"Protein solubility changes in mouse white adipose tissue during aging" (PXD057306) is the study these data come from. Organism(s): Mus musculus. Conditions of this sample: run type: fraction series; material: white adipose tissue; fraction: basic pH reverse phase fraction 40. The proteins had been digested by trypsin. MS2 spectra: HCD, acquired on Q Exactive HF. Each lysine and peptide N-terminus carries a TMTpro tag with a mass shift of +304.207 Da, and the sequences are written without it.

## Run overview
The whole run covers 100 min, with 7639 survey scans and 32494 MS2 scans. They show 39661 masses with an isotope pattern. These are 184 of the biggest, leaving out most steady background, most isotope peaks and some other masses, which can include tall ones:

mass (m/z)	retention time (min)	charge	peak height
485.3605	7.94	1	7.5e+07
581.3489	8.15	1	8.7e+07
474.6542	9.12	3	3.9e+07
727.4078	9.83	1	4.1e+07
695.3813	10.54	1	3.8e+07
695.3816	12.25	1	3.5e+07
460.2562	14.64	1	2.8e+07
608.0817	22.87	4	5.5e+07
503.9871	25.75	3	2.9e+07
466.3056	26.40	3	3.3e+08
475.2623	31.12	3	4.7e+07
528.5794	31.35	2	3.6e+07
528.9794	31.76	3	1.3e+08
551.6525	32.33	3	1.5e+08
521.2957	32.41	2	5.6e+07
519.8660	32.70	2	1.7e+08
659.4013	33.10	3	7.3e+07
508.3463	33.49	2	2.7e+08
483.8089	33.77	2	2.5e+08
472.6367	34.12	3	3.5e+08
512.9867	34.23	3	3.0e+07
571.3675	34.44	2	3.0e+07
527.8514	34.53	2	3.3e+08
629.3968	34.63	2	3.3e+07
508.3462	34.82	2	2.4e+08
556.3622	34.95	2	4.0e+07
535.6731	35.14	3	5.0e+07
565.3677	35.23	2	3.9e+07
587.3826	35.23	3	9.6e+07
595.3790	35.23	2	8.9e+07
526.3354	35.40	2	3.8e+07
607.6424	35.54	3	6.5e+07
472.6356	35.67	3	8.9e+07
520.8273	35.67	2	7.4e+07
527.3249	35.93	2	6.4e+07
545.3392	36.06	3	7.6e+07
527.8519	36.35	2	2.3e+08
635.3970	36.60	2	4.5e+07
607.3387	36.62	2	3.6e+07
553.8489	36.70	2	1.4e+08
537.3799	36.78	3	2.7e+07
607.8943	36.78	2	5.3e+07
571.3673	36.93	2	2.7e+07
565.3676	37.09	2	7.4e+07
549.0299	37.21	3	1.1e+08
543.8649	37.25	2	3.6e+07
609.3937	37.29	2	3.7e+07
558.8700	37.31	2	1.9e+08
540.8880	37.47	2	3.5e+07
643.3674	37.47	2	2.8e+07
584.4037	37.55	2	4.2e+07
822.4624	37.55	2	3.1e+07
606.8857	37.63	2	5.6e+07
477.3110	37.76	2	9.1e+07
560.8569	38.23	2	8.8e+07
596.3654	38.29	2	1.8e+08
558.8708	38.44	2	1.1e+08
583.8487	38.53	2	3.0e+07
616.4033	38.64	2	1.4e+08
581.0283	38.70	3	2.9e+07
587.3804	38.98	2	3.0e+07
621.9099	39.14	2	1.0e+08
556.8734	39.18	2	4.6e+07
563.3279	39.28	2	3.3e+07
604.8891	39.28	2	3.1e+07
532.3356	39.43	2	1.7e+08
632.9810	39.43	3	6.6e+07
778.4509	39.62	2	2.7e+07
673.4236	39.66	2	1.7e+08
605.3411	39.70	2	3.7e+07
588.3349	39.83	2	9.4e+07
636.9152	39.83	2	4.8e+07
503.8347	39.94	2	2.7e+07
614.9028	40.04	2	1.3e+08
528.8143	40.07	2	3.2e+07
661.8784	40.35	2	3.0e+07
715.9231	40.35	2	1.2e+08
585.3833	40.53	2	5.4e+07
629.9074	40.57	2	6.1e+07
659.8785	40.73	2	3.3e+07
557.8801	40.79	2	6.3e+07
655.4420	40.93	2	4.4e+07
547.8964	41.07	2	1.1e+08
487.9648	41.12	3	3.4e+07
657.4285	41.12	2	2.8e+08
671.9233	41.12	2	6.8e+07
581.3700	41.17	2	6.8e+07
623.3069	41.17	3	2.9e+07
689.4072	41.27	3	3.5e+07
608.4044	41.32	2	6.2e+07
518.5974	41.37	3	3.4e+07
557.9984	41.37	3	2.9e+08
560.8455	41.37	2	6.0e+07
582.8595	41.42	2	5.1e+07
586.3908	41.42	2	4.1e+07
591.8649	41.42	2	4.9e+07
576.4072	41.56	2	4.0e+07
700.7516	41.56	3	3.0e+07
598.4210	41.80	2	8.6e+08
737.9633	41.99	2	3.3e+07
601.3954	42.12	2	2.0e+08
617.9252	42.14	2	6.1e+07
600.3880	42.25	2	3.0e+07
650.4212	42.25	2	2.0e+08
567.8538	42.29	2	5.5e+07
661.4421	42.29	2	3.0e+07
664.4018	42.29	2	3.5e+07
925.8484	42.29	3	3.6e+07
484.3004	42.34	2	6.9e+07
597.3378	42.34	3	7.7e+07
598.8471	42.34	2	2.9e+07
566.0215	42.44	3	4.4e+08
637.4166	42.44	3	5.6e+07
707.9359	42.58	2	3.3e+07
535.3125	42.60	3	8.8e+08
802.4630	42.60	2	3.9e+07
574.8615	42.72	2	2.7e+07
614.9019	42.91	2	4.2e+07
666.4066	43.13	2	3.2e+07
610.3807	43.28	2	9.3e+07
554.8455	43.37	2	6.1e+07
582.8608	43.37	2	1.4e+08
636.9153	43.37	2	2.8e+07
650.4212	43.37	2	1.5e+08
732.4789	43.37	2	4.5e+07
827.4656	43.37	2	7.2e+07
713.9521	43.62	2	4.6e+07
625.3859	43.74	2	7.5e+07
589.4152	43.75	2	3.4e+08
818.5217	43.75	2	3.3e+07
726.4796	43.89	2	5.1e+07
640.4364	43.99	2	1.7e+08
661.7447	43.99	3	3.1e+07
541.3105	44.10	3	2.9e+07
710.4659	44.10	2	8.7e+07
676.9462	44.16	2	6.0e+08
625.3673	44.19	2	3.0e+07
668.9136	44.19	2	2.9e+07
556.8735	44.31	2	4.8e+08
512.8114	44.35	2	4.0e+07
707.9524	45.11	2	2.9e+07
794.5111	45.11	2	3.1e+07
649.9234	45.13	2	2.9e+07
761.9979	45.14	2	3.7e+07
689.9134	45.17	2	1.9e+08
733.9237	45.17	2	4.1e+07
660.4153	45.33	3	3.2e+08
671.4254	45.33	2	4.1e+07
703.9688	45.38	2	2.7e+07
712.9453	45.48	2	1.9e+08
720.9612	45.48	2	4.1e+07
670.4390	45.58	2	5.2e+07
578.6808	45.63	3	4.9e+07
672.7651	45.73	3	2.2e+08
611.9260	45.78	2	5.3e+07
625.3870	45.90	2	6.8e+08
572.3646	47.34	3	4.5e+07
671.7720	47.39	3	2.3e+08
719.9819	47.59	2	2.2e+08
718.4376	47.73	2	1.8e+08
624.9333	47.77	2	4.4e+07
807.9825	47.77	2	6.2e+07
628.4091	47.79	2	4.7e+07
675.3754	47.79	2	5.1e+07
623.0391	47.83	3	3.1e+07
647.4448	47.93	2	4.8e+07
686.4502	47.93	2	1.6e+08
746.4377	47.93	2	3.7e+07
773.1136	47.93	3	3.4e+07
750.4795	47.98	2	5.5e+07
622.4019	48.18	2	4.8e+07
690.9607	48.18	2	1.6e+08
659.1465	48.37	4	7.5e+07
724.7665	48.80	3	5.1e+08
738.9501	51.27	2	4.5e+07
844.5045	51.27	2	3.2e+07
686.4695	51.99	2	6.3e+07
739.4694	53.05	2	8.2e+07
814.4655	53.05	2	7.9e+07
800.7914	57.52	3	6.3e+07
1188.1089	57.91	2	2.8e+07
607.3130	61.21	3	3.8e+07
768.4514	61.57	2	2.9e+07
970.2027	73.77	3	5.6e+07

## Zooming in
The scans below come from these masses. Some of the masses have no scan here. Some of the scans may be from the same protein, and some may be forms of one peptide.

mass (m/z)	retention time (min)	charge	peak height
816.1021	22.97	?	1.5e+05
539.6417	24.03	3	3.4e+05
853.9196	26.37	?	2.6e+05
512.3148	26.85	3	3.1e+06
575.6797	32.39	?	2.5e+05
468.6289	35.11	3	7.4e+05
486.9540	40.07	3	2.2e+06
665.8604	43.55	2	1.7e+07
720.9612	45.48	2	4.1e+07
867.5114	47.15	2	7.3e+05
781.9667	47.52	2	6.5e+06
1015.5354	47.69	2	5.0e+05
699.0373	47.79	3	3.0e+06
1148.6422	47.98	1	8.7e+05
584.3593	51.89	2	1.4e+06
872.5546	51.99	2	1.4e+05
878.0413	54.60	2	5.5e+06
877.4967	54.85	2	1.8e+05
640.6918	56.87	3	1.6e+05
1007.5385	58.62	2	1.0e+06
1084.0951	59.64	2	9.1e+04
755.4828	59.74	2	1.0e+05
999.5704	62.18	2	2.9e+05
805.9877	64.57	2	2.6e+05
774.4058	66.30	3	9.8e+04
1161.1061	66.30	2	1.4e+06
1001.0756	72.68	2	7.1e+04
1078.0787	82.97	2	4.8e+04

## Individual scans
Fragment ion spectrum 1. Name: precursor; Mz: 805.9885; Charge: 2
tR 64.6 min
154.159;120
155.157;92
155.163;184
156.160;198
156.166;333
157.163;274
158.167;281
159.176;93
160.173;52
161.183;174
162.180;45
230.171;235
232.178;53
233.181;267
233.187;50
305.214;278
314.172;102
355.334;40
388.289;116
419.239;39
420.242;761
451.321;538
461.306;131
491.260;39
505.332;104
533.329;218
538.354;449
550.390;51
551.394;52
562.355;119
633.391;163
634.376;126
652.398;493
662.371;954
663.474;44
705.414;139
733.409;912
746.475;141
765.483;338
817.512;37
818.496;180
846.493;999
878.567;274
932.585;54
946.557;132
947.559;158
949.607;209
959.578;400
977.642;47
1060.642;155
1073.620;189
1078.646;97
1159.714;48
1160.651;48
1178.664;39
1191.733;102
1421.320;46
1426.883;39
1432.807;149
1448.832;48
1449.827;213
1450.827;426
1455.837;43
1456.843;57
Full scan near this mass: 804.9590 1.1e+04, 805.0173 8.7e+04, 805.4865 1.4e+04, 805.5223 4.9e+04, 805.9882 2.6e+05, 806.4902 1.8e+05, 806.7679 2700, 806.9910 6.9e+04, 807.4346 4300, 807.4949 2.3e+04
ID: DLEALLNSK 99%
Peaks accounted for:
- 451.321: y1
- 538.354: y2
- 652.398: y3
- 765.483: y4
- 878.567: y5
- 949.607: y6
- 1078.646: y7
- 1191.733: y8
- 420.242: b1
- 533.329: b2
- 662.371: b3
- 733.409: b4
- 846.493: b5
- 959.578: b6
- 1073.620: b7
- 1160.651: b8
- 932.585: y6-NH3
- 1060.642: y7-H2O
- 505.332: a2
- 634.376: a3
- 705.414: a4
- 818.496: a5
- 314.172: int. LEA
- 305.214: cleaved tag

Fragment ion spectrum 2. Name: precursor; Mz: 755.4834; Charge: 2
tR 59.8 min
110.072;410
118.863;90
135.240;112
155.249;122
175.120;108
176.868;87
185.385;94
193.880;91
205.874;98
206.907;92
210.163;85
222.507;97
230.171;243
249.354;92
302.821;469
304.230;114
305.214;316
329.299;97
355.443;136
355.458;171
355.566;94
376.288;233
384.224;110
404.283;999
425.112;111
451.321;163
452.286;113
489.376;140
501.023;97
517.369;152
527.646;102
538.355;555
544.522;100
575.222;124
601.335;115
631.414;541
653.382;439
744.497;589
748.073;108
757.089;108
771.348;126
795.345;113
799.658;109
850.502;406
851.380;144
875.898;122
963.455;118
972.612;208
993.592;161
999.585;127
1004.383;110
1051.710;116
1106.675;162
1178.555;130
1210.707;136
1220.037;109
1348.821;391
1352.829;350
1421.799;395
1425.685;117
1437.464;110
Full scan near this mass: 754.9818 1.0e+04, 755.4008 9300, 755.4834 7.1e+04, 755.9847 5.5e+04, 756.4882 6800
ID: VINLIDSK 99%
Peaks accounted for:
- 451.321: y1
- 538.355: y2
- 653.382: y3
- 993.592: y6
- 1106.675: y7
- 404.283: b1
- 517.369: b2
- 631.414: b3
- 744.497: b4
- 972.612: b6
- 376.288: a1
- 489.376: a2
- 305.214: cleaved tag

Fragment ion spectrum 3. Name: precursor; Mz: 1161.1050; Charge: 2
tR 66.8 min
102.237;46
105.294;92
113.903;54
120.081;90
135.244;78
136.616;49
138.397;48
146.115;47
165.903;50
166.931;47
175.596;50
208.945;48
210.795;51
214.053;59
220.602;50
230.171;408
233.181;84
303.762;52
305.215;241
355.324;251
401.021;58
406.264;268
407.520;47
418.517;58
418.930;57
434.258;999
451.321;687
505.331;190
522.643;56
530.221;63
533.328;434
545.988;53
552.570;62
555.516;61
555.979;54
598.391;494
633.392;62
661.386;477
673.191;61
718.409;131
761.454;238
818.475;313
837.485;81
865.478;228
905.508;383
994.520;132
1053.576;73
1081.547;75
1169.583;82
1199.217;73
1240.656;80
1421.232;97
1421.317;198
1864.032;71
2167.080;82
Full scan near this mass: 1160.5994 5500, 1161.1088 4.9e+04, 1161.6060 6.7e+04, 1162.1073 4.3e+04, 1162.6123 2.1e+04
ID: EVQGFESSTFSGYFK 99%
Peaks accounted for:
- 451.321: y1
- 598.391: y2
- 761.454: y3
- 818.475: y4
- 905.508: y5
- 1240.656: y8
- 434.258: b1
- 533.328: b2
- 661.386: b3
- 718.409: b4
- 865.478: b5
- 994.520: b6
- 1081.547: b7
- 406.264: a1
- 505.331: a2
- 633.392: a3
- 837.485: a5
- 120.081: F immonium
- 305.215: cleaved tag

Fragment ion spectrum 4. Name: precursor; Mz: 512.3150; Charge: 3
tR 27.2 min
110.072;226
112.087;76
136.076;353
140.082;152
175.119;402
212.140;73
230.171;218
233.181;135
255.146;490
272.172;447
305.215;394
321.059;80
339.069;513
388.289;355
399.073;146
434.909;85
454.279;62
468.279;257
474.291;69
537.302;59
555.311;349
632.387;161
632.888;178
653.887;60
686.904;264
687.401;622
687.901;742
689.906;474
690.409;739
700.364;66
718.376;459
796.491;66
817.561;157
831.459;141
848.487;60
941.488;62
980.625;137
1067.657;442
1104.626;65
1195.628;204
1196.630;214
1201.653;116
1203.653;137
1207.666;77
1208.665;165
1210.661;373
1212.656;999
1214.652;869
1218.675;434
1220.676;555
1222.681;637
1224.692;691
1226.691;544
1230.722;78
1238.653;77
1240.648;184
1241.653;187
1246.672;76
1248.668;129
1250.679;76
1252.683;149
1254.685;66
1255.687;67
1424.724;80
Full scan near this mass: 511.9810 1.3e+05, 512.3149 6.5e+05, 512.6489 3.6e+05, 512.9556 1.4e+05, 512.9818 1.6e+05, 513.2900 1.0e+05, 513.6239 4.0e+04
ID: YSYLKPR 99%
Peaks accounted for:
- 175.119: y1
- 272.172: y2
- 817.561: y4
- 980.625: y5
- 1067.657: y6
- 468.279: b1
- 555.311: b2
- 718.376: b3
- 831.459: b4
- 632.387: b5 2+
- 255.146: y2-NH3
- 537.302: b2-H2O
- 700.364: b3-H2O
- 796.491: int. SYLK
- 112.087: R-NH3 immonium
- 136.076: Y immonium
- 305.215: cleaved tag
- 632.888: b5 2+ M+1

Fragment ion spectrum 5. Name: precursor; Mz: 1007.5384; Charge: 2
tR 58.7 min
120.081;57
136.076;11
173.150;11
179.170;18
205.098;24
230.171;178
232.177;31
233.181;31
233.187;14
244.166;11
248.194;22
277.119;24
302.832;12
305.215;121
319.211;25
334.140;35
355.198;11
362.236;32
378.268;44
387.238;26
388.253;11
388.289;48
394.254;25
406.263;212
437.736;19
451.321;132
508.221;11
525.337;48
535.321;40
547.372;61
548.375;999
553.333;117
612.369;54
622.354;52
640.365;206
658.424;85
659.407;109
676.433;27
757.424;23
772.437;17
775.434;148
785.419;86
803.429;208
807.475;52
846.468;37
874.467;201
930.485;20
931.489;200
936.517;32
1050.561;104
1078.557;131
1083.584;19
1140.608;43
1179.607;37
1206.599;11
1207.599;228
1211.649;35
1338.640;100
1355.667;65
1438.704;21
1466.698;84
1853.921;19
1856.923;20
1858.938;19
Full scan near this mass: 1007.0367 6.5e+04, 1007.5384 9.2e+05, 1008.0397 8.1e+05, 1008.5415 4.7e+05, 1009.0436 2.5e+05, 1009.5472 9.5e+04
ID: TFSYAGFEMQPK 99%
Peaks accounted for:
- 451.321: y1
- 548.375: y2
- 676.433: y3
- 807.475: y4
- 936.517: y5
- 1083.584: y6
- 1140.608: y7
- 1211.649: y8
- 406.263: b1
- 553.333: b2
- 640.365: b3
- 803.429: b4
- 874.467: b5
- 931.489: b6
- 1078.557: b7
- 1207.599: b8
- 1338.640: b9
- 1466.698: b10
- 658.424: y3-H2O
- 659.407: y3-NH3
- 535.321: b2-H2O
- 622.354: b3-H2O
- 785.419: b4-H2O
- 378.268: a1
- 525.337: a2
- 612.369: a3
- 775.434: a4
- 846.468: a5
- 1050.561: a7
- 1179.607: a8
- 1438.704: a10
- 205.098: int. GF
- 277.119: int. FE
- 334.140: int. GFE
- 120.081: F immonium
- 136.076: Y immonium
- 305.215: cleaved tag

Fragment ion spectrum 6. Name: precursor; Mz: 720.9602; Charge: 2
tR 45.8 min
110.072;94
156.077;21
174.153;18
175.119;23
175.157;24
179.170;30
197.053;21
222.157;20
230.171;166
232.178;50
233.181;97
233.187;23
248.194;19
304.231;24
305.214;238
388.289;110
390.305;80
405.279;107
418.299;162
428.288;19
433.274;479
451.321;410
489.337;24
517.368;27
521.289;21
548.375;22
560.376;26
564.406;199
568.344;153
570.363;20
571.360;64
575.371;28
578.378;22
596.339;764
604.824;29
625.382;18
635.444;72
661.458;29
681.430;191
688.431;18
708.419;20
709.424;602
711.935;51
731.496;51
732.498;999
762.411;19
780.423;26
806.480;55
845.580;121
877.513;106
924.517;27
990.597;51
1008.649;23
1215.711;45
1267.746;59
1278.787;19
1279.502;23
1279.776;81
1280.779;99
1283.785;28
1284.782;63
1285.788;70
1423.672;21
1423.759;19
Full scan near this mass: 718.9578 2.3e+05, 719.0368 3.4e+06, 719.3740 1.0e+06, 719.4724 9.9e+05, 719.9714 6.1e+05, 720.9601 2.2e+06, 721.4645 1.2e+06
ID: QYLPALK 99%
Peaks accounted for:
- 451.321: y1
- 564.406: y2
- 635.444: y3
- 732.498: y4
- 845.580: y5
- 1008.649: y6
- 433.274: b1
- 596.339: b2
- 709.424: b3
- 806.480: b4
- 877.513: b5
- 990.597: b6
- 405.279: a1
- 568.344: a2
- 681.430: a3
- 305.214: cleaved tag

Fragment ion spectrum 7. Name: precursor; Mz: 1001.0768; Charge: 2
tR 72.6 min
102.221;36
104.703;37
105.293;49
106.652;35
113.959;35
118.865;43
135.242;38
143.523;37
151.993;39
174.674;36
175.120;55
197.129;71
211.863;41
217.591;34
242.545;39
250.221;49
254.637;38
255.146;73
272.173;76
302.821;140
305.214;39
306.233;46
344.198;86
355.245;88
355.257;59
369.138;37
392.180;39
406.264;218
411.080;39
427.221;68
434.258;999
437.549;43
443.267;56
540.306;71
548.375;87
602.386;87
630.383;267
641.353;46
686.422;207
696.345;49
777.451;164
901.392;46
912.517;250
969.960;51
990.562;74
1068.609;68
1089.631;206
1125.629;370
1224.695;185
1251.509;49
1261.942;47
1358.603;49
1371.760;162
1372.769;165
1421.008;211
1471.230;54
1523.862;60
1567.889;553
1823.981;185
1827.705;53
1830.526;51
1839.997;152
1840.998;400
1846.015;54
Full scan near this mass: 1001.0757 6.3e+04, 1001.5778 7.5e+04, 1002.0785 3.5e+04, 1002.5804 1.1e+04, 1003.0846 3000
ID: EPVFVGGVPESLLTPR 99%
Peaks accounted for:
- 175.120: y1
- 272.173: y2
- 686.422: y6
- 912.517: y8
- 1068.609: y10
- 1125.629: y11
- 1224.695: y12
- 1371.760: y13
- 1567.889: y15
- 434.258: b1
- 630.383: b3
- 777.451: b4
- 990.562: b7
- 1089.631: b8
- 255.146: y2-NH3
- 406.264: a1
- 602.386: a3
- 197.129: int. PV
- 344.198: int. PVF
- 427.221: int. PESL
- 443.267: int. PVFV
- 540.306: int. PESLL
- 641.353: int. PESLLT
- 305.214: cleaved tag
- 1372.769: y13 M+1

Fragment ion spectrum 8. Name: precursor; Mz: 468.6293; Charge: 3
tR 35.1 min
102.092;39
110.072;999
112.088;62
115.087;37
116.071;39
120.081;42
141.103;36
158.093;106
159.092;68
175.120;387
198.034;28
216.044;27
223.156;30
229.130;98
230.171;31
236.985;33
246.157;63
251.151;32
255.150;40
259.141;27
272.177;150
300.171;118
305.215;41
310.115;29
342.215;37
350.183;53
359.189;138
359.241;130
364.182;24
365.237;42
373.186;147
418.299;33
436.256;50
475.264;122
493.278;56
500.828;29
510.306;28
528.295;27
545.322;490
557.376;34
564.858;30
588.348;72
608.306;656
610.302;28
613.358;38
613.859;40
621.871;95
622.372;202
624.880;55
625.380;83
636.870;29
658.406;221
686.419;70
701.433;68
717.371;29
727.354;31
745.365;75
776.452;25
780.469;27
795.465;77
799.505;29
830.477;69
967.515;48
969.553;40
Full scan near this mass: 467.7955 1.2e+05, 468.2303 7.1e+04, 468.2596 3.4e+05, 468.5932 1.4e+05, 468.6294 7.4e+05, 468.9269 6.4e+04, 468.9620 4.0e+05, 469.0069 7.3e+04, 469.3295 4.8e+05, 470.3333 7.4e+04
ID: IRELIAQTR 99%
Peaks accounted for:
- 175.120: y1
- 475.264: y4
- 588.348: y5
- 701.433: y6
- 830.477: y7
- 418.299: b1
- 500.828: b6 2+
- 564.858: b7 2+
- 158.093: y1-NH3
- 259.141: y2-NH3
- 229.130: y4-H2O 2+
- 342.215: y6-H2O 2+
- 969.553: y8-NH3
- 557.376: b2-NH3
- 686.419: b3-NH3
- 799.505: b4-NH3
- 112.088: R-NH3 immonium
- 305.215: cleaved tag
Apparently also in the isolation window: MGDHLWIAR, charge 3, m/z 468.26; its peaks: y2 246.157, y3 359.241, b2 493.278, y4 545.322, b3 608.306, y5 658.406, b4 745.365, y6 795.465, y8 967.515

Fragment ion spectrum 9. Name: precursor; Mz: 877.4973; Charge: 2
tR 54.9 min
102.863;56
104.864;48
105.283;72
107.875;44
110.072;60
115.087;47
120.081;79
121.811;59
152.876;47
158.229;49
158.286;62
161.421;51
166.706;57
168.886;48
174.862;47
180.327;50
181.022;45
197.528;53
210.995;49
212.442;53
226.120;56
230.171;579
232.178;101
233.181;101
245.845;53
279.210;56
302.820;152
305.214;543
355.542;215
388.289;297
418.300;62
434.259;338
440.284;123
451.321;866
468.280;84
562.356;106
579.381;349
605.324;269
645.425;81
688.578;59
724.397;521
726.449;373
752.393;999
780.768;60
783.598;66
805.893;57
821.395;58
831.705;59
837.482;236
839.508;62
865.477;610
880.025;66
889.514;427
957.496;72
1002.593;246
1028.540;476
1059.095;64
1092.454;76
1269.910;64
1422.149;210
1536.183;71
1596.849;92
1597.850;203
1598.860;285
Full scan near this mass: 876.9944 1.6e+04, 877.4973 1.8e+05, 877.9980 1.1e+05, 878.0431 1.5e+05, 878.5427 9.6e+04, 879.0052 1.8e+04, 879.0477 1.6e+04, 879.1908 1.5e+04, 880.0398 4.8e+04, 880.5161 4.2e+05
ID: ENGFIYFQK 99%
Peaks accounted for:
- 451.321: y1
- 579.381: y2
- 726.449: y3
- 889.514: y4
- 1002.593: y5
- 434.259: b1
- 605.324: b3
- 752.393: b4
- 865.477: b5
- 1028.540: b6
- 562.356: y2-NH3
- 724.397: a4
- 837.482: a5
- 120.081: F immonium
- 305.214: cleaved tag

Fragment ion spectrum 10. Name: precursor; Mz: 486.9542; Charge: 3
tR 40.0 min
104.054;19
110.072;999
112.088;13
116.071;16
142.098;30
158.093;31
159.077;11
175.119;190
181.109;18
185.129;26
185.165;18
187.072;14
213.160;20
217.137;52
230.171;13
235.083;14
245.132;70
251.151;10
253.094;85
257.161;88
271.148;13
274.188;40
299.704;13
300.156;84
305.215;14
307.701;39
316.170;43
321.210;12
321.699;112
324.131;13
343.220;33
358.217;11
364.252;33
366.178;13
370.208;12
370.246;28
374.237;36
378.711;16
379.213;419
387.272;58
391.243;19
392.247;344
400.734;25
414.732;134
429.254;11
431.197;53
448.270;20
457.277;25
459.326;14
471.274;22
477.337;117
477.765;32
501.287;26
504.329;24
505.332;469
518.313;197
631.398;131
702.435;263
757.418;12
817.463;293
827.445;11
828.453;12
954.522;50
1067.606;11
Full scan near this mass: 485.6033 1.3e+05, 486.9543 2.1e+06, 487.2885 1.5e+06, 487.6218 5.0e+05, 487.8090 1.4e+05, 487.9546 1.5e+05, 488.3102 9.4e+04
ID: SLHDAIMIVR 99%
Peaks accounted for:
- 175.119: y1
- 274.188: y2
- 387.272: y3
- 518.313: y4
- 631.398: y5
- 702.435: y6
- 817.463: y7
- 954.522: y8
- 477.765: y8 2+
- 1067.606: y9
- 392.247: b1
- 505.332: b2
- 321.699: b3 2+
- 757.418: b4
- 379.213: b4 2+
- 828.453: b5
- 414.732: b5 2+
- 471.274: b6 2+
- 158.093: y1-NH3
- 257.161: y2-NH3
- 370.246: y3-NH3
- 501.287: y4-NH3
- 370.208: b4-H2O 2+
- 364.252: a1
- 477.337: a2
- 159.077: int. DA-CO
- 185.129: int. AI
- 185.165: int. IV-CO
- 187.072: int. DA
- 213.160: int. IV
- 217.137: int. IM-CO
- 245.132: int. IM
- 251.151: int. LH
- 253.094: int. HD
- 300.156: int. DAI
- 316.170: int. AIM
- 324.131: int. HDA
- 358.217: int. IMI
- 366.178: int. LHD
- 429.254: int. AIMI
- 431.197: int. DAIM
- 104.054: M immonium
- 110.072: H immonium
- 112.088: R-NH3 immonium
- 305.215: cleaved tag

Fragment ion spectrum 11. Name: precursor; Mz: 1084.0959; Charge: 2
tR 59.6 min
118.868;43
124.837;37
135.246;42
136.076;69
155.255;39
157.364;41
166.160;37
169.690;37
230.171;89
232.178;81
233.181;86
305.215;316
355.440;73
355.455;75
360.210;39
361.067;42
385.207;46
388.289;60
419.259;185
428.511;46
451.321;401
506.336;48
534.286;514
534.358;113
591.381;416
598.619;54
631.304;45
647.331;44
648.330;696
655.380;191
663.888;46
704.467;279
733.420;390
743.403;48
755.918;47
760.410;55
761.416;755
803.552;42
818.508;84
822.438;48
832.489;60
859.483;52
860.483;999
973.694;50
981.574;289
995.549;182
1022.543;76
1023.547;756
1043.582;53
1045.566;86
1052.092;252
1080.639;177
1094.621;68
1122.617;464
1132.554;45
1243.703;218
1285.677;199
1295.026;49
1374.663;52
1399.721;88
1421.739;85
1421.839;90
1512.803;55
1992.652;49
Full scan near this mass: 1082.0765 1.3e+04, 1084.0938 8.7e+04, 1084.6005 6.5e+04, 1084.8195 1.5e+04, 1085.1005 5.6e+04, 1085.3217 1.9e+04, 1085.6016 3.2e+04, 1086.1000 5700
ID: NDNLVYVYNLGM(ox)K 99%
Peaks accounted for:
- 451.321: y1
- 655.380: y3
- 1045.566: y6
- 419.259: b1
- 534.286: b2
- 648.330: b3
- 761.416: b4
- 860.483: b5
- 1023.547: b6
- 1122.617: b7
- 1285.677: b8
- 1399.721: b9
- 1512.803: b10
- 534.358: y2-CH4SO
- 591.381: y3-CH4SO
- 704.467: y4-CH4SO
- 818.508: y5-CH4SO
- 981.574: y6-CH4SO
- 1080.639: y7-CH4SO
- 1243.703: y8-CH4SO
- 631.304: b3-NH3
- 743.403: b4-H2O
- 733.420: a4
- 832.489: a5
- 995.549: a6
- 1094.621: a7
- 1052.092: parent-CH4SO 2+
- 136.076: Y immonium
- 305.215: cleaved tag

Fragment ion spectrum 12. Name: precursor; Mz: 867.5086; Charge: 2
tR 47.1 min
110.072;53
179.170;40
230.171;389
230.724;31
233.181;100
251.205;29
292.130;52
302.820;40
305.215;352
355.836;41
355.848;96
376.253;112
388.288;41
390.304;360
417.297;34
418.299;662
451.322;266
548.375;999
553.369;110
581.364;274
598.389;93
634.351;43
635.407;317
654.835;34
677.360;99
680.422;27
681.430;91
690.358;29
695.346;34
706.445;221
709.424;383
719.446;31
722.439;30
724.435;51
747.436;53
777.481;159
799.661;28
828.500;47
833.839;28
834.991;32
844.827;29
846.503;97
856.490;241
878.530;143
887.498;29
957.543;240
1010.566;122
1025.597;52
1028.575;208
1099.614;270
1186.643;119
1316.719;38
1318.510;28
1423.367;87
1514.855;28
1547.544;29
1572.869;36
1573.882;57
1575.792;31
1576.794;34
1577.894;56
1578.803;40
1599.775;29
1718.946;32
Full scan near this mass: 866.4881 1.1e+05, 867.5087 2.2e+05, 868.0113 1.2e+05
ID: IYQFTAASPK 99%
Peaks accounted for:
- 451.322: y1
- 548.375: y2
- 635.407: y3
- 706.445: y4
- 777.481: y5
- 878.530: y6
- 1025.597: y7
- 1316.719: y9
- 418.299: b1
- 581.364: b2
- 709.424: b3
- 856.490: b4
- 957.543: b5
- 1028.575: b6
- 1099.614: b7
- 1186.643: b8
- 1010.566: b6-H2O
- 390.304: a1
- 553.369: a2
- 681.430: a3
- 828.500: a4
- 292.130: int. YQ
- 305.215: cleaved tag

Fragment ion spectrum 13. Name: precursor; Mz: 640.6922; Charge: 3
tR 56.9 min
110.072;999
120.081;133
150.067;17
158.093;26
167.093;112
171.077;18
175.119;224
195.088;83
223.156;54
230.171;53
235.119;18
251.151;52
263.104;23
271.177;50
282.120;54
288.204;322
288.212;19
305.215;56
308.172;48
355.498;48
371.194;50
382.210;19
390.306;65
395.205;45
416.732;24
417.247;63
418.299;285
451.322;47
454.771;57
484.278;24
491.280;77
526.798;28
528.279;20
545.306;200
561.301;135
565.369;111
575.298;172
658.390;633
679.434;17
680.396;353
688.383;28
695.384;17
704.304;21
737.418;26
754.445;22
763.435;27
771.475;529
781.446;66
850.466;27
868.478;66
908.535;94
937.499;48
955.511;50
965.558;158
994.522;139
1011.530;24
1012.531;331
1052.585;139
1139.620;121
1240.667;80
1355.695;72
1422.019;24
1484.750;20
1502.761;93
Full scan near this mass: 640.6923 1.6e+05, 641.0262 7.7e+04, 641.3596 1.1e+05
ID: IFDTSSGHLIQELR 99%
Peaks accounted for:
- 175.119: y1
- 288.204: y2
- 417.247: y3
- 545.306: y4
- 658.390: y5
- 771.475: y6
- 908.535: y7
- 454.771: y7 2+
- 965.558: y8
- 1052.585: y9
- 526.798: y9 2+
- 1139.620: y10
- 1240.667: y11
- 1355.695: y12
- 1502.761: y13
- 418.299: b1
- 565.369: b2
- 680.396: b3
- 781.446: b4
- 868.478: b5
- 955.511: b6
- 1012.531: b7
- 575.298: b8 2+
- 688.383: b10 2+
- 158.093: y1-NH3
- 271.177: y2-NH3
- 528.279: y4-NH3
- 754.445: y6-NH3
- 1484.750: y13-H2O
- 763.435: b4-H2O
- 850.466: b5-H2O
- 937.499: b6-H2O
- 994.522: b7-H2O
- 390.306: a1
- 167.093: int. GH-CO
- 195.088: int. GH
- 223.156: int. HL-CO
- 251.151: int. HL
- 263.104: int. FD
- 282.120: int. SGH
- 308.172: int. GHL
- 371.194: int. IQE
- 395.205: int. SGHL
- 484.278: int. LIQE
- 110.072: H immonium
- 120.081: F immonium
- 305.215: cleaved tag

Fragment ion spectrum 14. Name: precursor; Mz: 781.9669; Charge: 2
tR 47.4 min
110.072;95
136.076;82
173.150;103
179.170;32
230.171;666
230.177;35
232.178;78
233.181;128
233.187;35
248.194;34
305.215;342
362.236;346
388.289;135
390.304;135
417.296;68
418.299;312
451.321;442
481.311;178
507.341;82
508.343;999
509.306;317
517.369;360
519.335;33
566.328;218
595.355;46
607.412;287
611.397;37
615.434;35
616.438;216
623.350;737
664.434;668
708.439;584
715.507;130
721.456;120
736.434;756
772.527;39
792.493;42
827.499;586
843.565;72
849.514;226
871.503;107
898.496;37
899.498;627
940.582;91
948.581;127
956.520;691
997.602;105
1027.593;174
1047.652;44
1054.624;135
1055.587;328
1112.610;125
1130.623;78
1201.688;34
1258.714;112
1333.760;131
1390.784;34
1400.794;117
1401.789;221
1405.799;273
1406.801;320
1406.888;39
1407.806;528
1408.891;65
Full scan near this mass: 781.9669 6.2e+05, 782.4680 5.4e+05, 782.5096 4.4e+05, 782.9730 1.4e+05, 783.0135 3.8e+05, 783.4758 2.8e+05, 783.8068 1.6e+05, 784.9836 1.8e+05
ID: GFGGIYGVGK 99%
Peaks accounted for:
- 451.321: y1
- 508.343: y2
- 607.412: y3
- 664.434: y4
- 827.499: y5
- 940.582: y6
- 997.602: y7
- 1054.624: y8
- 1201.688: y9
- 362.236: b1
- 509.306: b2
- 566.328: b3
- 623.350: b4
- 736.434: b5
- 899.498: b6
- 956.520: b7
- 1055.587: b8
- 1112.610: b9
- 481.311: a2
- 595.355: a4
- 708.439: a5
- 871.503: a6
- 1027.593: a8
- 136.076: Y immonium
- 305.215: cleaved tag

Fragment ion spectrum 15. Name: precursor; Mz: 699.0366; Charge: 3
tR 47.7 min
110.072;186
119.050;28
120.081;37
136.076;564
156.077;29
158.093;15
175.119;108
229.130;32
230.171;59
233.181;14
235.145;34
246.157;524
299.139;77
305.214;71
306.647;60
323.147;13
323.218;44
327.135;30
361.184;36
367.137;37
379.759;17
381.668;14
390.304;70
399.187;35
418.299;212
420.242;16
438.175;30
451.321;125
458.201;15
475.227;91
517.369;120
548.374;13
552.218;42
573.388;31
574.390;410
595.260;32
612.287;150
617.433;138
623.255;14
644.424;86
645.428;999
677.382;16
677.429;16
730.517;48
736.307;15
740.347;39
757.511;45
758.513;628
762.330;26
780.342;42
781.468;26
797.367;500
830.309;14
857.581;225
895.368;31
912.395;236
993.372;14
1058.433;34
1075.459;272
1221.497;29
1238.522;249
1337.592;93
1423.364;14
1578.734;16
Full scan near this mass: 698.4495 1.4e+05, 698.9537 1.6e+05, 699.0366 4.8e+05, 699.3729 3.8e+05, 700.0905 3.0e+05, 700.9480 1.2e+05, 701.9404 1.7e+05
ID: LVGAIVYYDGQHNDAR 99%
Peaks accounted for:
- 175.119: y1
- 246.157: y2
- 361.184: y3
- 475.227: y4
- 612.287: y5
- 306.647: y5 2+
- 740.347: y6
- 797.367: y7
- 399.187: y7 2+
- 912.395: y8
- 1075.459: y9
- 1238.522: y10
- 1337.592: y11
- 1578.734: y14
- 418.299: b1
- 517.369: b2
- 574.390: b3
- 645.428: b4
- 758.513: b5
- 857.581: b6
- 158.093: y1-NH3
- 229.130: y2-NH3
- 458.201: y4-NH3
- 595.260: y5-NH3
- 780.342: y7-NH3
- 895.368: y8-NH3
- 1058.433: y9-NH3
- 1221.497: y10-NH3
- 390.304: a1
- 617.433: a4
- 730.517: a5
- 299.139: int. YY-CO
- 323.147: int. GQH
- 327.135: int. YY
- 367.137: int. HND
- 438.175: int. DGQH
- 110.072: H immonium
- 136.076: Y immonium
- 305.214: cleaved tag

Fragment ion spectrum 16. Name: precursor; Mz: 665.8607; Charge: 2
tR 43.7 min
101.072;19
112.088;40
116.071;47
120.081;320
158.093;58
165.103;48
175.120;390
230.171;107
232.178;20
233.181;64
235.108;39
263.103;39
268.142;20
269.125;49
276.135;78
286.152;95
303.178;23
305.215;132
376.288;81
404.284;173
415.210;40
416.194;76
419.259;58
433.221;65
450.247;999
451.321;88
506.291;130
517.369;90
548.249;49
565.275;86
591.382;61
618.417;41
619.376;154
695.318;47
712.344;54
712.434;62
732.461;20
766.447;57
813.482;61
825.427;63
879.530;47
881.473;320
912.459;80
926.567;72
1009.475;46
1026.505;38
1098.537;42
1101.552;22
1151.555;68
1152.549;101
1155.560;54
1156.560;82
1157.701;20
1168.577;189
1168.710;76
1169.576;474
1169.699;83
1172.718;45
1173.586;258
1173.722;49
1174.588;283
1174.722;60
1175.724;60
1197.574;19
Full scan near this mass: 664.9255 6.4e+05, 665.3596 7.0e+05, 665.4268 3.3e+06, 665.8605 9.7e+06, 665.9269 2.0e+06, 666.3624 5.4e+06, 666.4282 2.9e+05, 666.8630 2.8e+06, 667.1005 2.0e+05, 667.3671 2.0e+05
ID: NSLFDFQR 99%
Peaks accounted for:
- 175.120: y1
- 303.178: y2
- 450.247: y3
- 565.275: y4
- 712.344: y5
- 825.427: y6
- 912.459: y7
- 419.259: b1
- 506.291: b2
- 619.376: b3
- 766.447: b4
- 881.473: b5
- 158.093: y1-NH3
- 286.152: y2-NH3
- 433.221: y3-NH3
- 548.249: y4-NH3
- 695.318: y5-NH3
- 591.382: a3
- 235.108: int. FD-CO
- 263.103: int. FD
- 276.135: int. FQ
- 101.072: Q immonium
- 112.088: R-NH3 immonium
- 120.081: F immonium
- 305.215: cleaved tag

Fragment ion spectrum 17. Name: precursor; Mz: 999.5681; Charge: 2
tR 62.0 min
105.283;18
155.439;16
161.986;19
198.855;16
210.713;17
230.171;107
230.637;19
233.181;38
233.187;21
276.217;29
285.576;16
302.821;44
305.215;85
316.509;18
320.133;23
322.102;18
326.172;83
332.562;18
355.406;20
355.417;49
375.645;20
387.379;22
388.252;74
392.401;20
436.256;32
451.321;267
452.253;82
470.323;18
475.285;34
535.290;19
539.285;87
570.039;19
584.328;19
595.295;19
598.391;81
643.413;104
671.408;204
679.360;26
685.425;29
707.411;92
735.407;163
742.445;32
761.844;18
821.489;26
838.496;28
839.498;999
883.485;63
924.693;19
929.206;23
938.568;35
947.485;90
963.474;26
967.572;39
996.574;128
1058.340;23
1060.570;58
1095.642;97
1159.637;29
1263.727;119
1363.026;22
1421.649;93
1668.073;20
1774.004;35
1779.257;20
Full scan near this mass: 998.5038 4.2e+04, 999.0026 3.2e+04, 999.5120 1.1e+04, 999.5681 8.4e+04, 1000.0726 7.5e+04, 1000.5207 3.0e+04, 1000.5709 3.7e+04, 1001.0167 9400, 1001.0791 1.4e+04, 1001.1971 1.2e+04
ID: M(ox)SPVPDLVPGSFK 99%
Peaks accounted for:
- 451.321: y1
- 598.391: y2
- 685.425: y3
- 742.445: y4
- 839.498: y5
- 938.568: y6
- 1263.727: y9
- 452.253: b1
- 539.285: b2
- 735.407: b4
- 947.485: b6
- 1060.570: b7
- 1159.637: b8
- 821.489: y5-H2O
- 475.285: b2-CH4SO
- 671.408: b4-CH4SO
- 883.485: b6-CH4SO
- 996.574: b7-CH4SO
- 1095.642: b8-CH4SO
- 707.411: a4
- 967.572: parent-CH4SO 2+
- 326.172: int. PDL
- 305.215: cleaved tag

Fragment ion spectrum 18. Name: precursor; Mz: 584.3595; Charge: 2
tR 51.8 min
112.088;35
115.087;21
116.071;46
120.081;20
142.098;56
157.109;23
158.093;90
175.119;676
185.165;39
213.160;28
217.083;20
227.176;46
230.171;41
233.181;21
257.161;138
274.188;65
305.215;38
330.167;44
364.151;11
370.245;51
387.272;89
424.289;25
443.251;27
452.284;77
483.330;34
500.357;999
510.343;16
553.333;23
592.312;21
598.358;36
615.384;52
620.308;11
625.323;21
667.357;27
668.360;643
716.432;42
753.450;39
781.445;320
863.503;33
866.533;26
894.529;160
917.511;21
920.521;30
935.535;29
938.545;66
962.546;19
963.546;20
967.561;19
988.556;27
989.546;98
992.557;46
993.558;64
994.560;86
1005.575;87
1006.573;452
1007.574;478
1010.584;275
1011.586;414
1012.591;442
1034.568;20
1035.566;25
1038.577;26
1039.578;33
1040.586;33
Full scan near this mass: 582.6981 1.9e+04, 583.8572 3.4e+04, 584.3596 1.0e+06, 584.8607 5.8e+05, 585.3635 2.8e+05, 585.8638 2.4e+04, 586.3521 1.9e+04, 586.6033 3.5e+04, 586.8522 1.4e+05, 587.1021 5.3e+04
ID: FTDILVR 99%
Peaks accounted for:
- 175.119: y1
- 274.188: y2
- 387.272: y3
- 500.357: y4
- 615.384: y5
- 716.432: y6
- 452.284: b1
- 553.333: b2
- 668.360: b3
- 781.445: b4
- 894.529: b5
- 157.109: y1-H2O
- 158.093: y1-NH3
- 257.161: y2-NH3
- 370.245: y3-NH3
- 483.330: y4-NH3
- 598.358: y5-NH3
- 424.289: a1
- 753.450: a4
- 866.533: a5
- 185.165: int. LV-CO
- 213.160: int. LV
- 217.083: int. TD
- 227.176: int. IL
- 330.167: int. TDI
- 443.251: int. TDIL
- 112.088: R-NH3 immonium
- 120.081: F immonium
- 305.215: cleaved tag

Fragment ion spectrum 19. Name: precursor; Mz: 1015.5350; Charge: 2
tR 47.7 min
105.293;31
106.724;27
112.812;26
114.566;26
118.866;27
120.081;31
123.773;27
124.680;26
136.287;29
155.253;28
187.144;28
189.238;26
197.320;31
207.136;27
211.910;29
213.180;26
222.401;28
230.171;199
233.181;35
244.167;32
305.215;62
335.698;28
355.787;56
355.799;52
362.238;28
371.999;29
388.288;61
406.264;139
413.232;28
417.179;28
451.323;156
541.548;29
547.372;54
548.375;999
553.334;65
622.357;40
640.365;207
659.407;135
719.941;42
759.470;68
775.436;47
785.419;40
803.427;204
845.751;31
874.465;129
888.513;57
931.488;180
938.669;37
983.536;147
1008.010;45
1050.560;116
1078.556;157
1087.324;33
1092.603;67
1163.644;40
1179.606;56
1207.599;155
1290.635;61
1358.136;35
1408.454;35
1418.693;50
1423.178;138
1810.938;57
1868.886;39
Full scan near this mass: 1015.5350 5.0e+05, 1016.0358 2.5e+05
Compared with scan 5, the neutral mass is about 15.99 Da heavier. Shared peaks include scan 5's b3, b4, b5, b6, b7, b8, y1 and y2.
ID: TFSYAGFEM(ox)QPK 99%
Peaks accounted for:
- 451.323: y1
- 548.375: y2
- 406.264: b1
- 553.334: b2
- 640.365: b3
- 803.427: b4
- 874.465: b5
- 931.488: b6
- 1078.556: b7
- 1207.599: b8
- 659.407: y3-NH3
- 759.470: y4-CH4SO
- 888.513: y5-CH4SO
- 1092.603: y7-CH4SO
- 1163.644: y8-CH4SO
- 622.357: b3-H2O
- 785.419: b4-H2O
- 1290.635: b9-CH4SO
- 1418.693: b10-CH4SO
- 775.436: a4
- 1050.560: a7
- 1179.606: a8
- 983.536: parent-CH4SO 2+
- 120.081: F immonium
- 305.215: cleaved tag

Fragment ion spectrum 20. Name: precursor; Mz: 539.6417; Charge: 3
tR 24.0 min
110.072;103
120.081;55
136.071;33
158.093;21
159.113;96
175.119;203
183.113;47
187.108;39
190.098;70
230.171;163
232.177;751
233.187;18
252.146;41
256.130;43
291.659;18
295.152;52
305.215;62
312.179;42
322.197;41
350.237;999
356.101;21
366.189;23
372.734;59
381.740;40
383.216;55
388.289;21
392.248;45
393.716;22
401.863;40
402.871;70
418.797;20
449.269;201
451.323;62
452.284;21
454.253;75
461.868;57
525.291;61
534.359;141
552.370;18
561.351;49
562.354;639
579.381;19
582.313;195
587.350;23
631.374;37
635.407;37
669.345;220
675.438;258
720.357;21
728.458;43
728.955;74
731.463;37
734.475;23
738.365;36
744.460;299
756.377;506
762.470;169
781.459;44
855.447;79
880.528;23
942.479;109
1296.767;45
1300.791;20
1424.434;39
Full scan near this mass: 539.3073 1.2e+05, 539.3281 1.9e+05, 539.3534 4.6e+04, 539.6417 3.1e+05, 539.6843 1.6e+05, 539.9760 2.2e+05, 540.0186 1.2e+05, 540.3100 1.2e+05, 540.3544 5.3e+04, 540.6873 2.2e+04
ID: SGLLSVSSGAAAHR 99%
Peaks accounted for:
- 175.119: y1
- 312.179: y2
- 383.216: y3
- 454.253: y4
- 525.291: y5
- 582.313: y6
- 291.659: y6 2+
- 669.345: y7
- 756.377: y8
- 855.447: y9
- 942.479: y10
- 392.248: b1
- 449.269: b2
- 562.354: b3
- 675.438: b4
- 762.470: b5
- 158.093: y1-NH3
- 295.152: y2-NH3
- 366.189: y3-NH3
- 738.365: y8-H2O
- 744.460: b5-H2O
- 534.359: a3
- 734.475: a5
- 159.113: int. SV-CO
- 187.108: int. SV
- 110.072: H immonium
- 305.215: cleaved tag

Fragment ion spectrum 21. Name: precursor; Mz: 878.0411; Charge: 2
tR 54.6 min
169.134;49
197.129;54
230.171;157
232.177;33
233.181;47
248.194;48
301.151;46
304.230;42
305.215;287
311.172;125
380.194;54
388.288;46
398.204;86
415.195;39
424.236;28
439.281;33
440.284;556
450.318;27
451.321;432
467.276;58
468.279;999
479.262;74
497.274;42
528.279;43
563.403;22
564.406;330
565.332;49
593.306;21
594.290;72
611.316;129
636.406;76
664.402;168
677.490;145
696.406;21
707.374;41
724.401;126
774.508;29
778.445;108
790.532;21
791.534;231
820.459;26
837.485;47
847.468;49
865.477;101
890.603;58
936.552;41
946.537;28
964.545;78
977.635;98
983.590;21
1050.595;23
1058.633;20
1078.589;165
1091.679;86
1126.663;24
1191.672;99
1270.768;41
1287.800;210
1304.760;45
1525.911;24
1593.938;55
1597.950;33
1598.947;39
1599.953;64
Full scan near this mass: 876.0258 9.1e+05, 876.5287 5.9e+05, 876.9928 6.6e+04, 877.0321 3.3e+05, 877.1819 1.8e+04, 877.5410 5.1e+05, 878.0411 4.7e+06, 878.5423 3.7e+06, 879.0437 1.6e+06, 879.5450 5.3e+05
ID: YPVNSVNILK 99%
Peaks accounted for:
- 451.321: y1
- 564.406: y2
- 677.490: y3
- 791.534: y4
- 890.603: y5
- 977.635: y6
- 1091.679: y7
- 1287.800: y9
- 468.279: b1
- 565.332: b2
- 664.402: b3
- 778.445: b4
- 865.477: b5
- 964.545: b6
- 1078.589: b7
- 1191.672: b8
- 1304.760: b9
- 774.508: y4-NH3
- 1270.768: y9-NH3
- 847.468: b5-H2O
- 946.537: b6-H2O
- 440.284: a1
- 636.406: a3
- 837.485: a5
- 936.552: a6
- 1050.595: a7
- 169.134: int. PV-CO
- 197.129: int. PV
- 301.151: int. VNS
- 311.172: int. PVN
- 398.204: int. PVNS
- 415.195: int. NSVN
- 497.274: int. PVNSV
- 611.316: int. PVNSVN
- 305.215: cleaved tag

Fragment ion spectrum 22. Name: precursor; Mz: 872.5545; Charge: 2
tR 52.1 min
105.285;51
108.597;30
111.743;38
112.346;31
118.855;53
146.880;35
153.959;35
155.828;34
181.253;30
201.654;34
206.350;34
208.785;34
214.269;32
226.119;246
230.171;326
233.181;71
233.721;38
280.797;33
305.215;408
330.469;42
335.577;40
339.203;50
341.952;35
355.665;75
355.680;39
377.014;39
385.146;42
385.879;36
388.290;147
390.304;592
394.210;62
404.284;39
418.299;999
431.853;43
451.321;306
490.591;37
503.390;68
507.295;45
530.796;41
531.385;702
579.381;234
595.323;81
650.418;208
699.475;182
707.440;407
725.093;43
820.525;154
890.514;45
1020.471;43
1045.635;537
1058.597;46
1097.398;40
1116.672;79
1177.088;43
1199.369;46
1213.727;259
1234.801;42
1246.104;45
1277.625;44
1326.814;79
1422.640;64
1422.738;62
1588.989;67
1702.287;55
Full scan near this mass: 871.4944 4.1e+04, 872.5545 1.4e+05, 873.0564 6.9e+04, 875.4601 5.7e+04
ID: ILPAPQLGAQK 99%
Peaks accounted for:
- 451.321: y1
- 579.381: y2
- 650.418: y3
- 707.440: y4
- 820.525: y5
- 1045.635: y7
- 1116.672: y8
- 1213.727: y9
- 1326.814: y10
- 418.299: b1
- 531.385: b2
- 699.475: b4
- 390.304: a1
- 503.390: a2
- 226.119: int. PQ
- 339.203: int. PQL
- 394.210: int. PAPQ
- 507.295: int. PAPQL
- 595.323: int. PQLGAQ
- 305.215: cleaved tag

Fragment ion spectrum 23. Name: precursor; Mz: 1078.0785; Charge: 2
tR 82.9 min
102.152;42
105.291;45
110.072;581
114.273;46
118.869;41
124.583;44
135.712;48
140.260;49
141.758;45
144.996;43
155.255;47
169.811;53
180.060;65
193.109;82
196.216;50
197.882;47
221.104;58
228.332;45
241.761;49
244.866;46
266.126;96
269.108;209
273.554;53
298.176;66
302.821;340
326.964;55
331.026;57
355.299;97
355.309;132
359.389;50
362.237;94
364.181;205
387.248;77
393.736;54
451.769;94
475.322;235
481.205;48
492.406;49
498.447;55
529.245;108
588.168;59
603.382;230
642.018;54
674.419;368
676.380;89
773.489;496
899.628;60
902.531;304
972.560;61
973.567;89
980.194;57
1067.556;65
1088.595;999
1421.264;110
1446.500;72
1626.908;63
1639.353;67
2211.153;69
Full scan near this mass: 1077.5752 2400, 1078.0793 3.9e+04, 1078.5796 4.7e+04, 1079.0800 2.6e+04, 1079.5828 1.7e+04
ID: GLQAVEADPSLLQHMLE 99%
Peaks accounted for:
- 529.245: y4
- 1067.556: y9
- 362.237: b1
- 475.322: b2
- 603.382: b3
- 674.419: b4
- 773.489: b5
- 902.531: b6
- 973.567: b7
- 1088.595: b8
- 1626.908: b13
- 266.126: int. QH
- 269.108: int. HM
- 298.176: int. PSL
- 676.380: int. PSLLQH
- 110.072: H immonium

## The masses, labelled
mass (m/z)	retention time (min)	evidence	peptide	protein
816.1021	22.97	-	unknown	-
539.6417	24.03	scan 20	SGLLSVSSGAAAHR	Lama4
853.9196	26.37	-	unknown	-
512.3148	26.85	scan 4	YSYLKPR	Atp5me
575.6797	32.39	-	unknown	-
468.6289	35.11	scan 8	IRELIAQTR	Lama4
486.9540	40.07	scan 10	SLHDAIMIVR	Cct7
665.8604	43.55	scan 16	NSLFDFQR	Fga
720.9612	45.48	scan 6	QYLPALK	Fga
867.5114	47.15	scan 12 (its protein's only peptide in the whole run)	IYQFTAASPK	Skap2 (rests on one peptide)
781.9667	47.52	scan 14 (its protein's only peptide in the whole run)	GFGGIYGVGK	Npepl1 (rests on one peptide)
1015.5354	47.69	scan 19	TFSYAGFEM(ox)QPK	Cct7
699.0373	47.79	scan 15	LVGAIVYYDGQHNDAR	Gpd2
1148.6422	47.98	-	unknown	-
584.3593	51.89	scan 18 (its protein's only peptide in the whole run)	FTDILVR	Dhx15 (rests on one peptide)
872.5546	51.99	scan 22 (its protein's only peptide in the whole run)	ILPAPQLGAQK	Bcas3 (rests on one peptide)
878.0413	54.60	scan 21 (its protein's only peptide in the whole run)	YPVNSVNILK	Tcp1 (rests on one peptide)
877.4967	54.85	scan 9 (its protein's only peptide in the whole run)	ENGFIYFQK	Brox (rests on one peptide)
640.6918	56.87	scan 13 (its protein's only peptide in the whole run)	IFDTSSGHLIQELR	Wdr45b (rests on one peptide)
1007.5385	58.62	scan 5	TFSYAGFEMQPK	Cct7
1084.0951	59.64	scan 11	NDNLVYVYNLGM(ox)K	Lama4
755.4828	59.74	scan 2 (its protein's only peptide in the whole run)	VINLIDSK	Aldh3a1 (rests on one peptide)
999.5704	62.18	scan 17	M(ox)SPVPDLVPGSFK	Fga
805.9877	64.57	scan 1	DLEALLNSK	Lmna
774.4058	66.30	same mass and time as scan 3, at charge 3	EVQGFESSTFSGYFK	Gsn
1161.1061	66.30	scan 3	EVQGFESSTFSGYFK	Gsn
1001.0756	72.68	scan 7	EPVFVGGVPESLLTPR	Lama4
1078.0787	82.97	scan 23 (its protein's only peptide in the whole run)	GLQAVEADPSLLQHMLE	Cradd (rests on one peptide)

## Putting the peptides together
- Scans 5, 10 and 19: 2 peptides of T-complex protein 1 subunit eta (Cct7, P80313). These scans cover residues 219-230 and 388-397 of its 544 residues.
- Scans 6, 16 and 17: 3 peptides of Fibrinogen alpha chain (Fga, E9PV24). These scans cover residues 91-98 and 220-239 of its 789 residues.
- Scans 7, 8, 11 and 20: 4 peptides of Laminin subunit alpha-4 (Lama4, P97927). These scans cover residues 289-302, 811-819, 896-908 and 1760-1775 of its 1816 residues.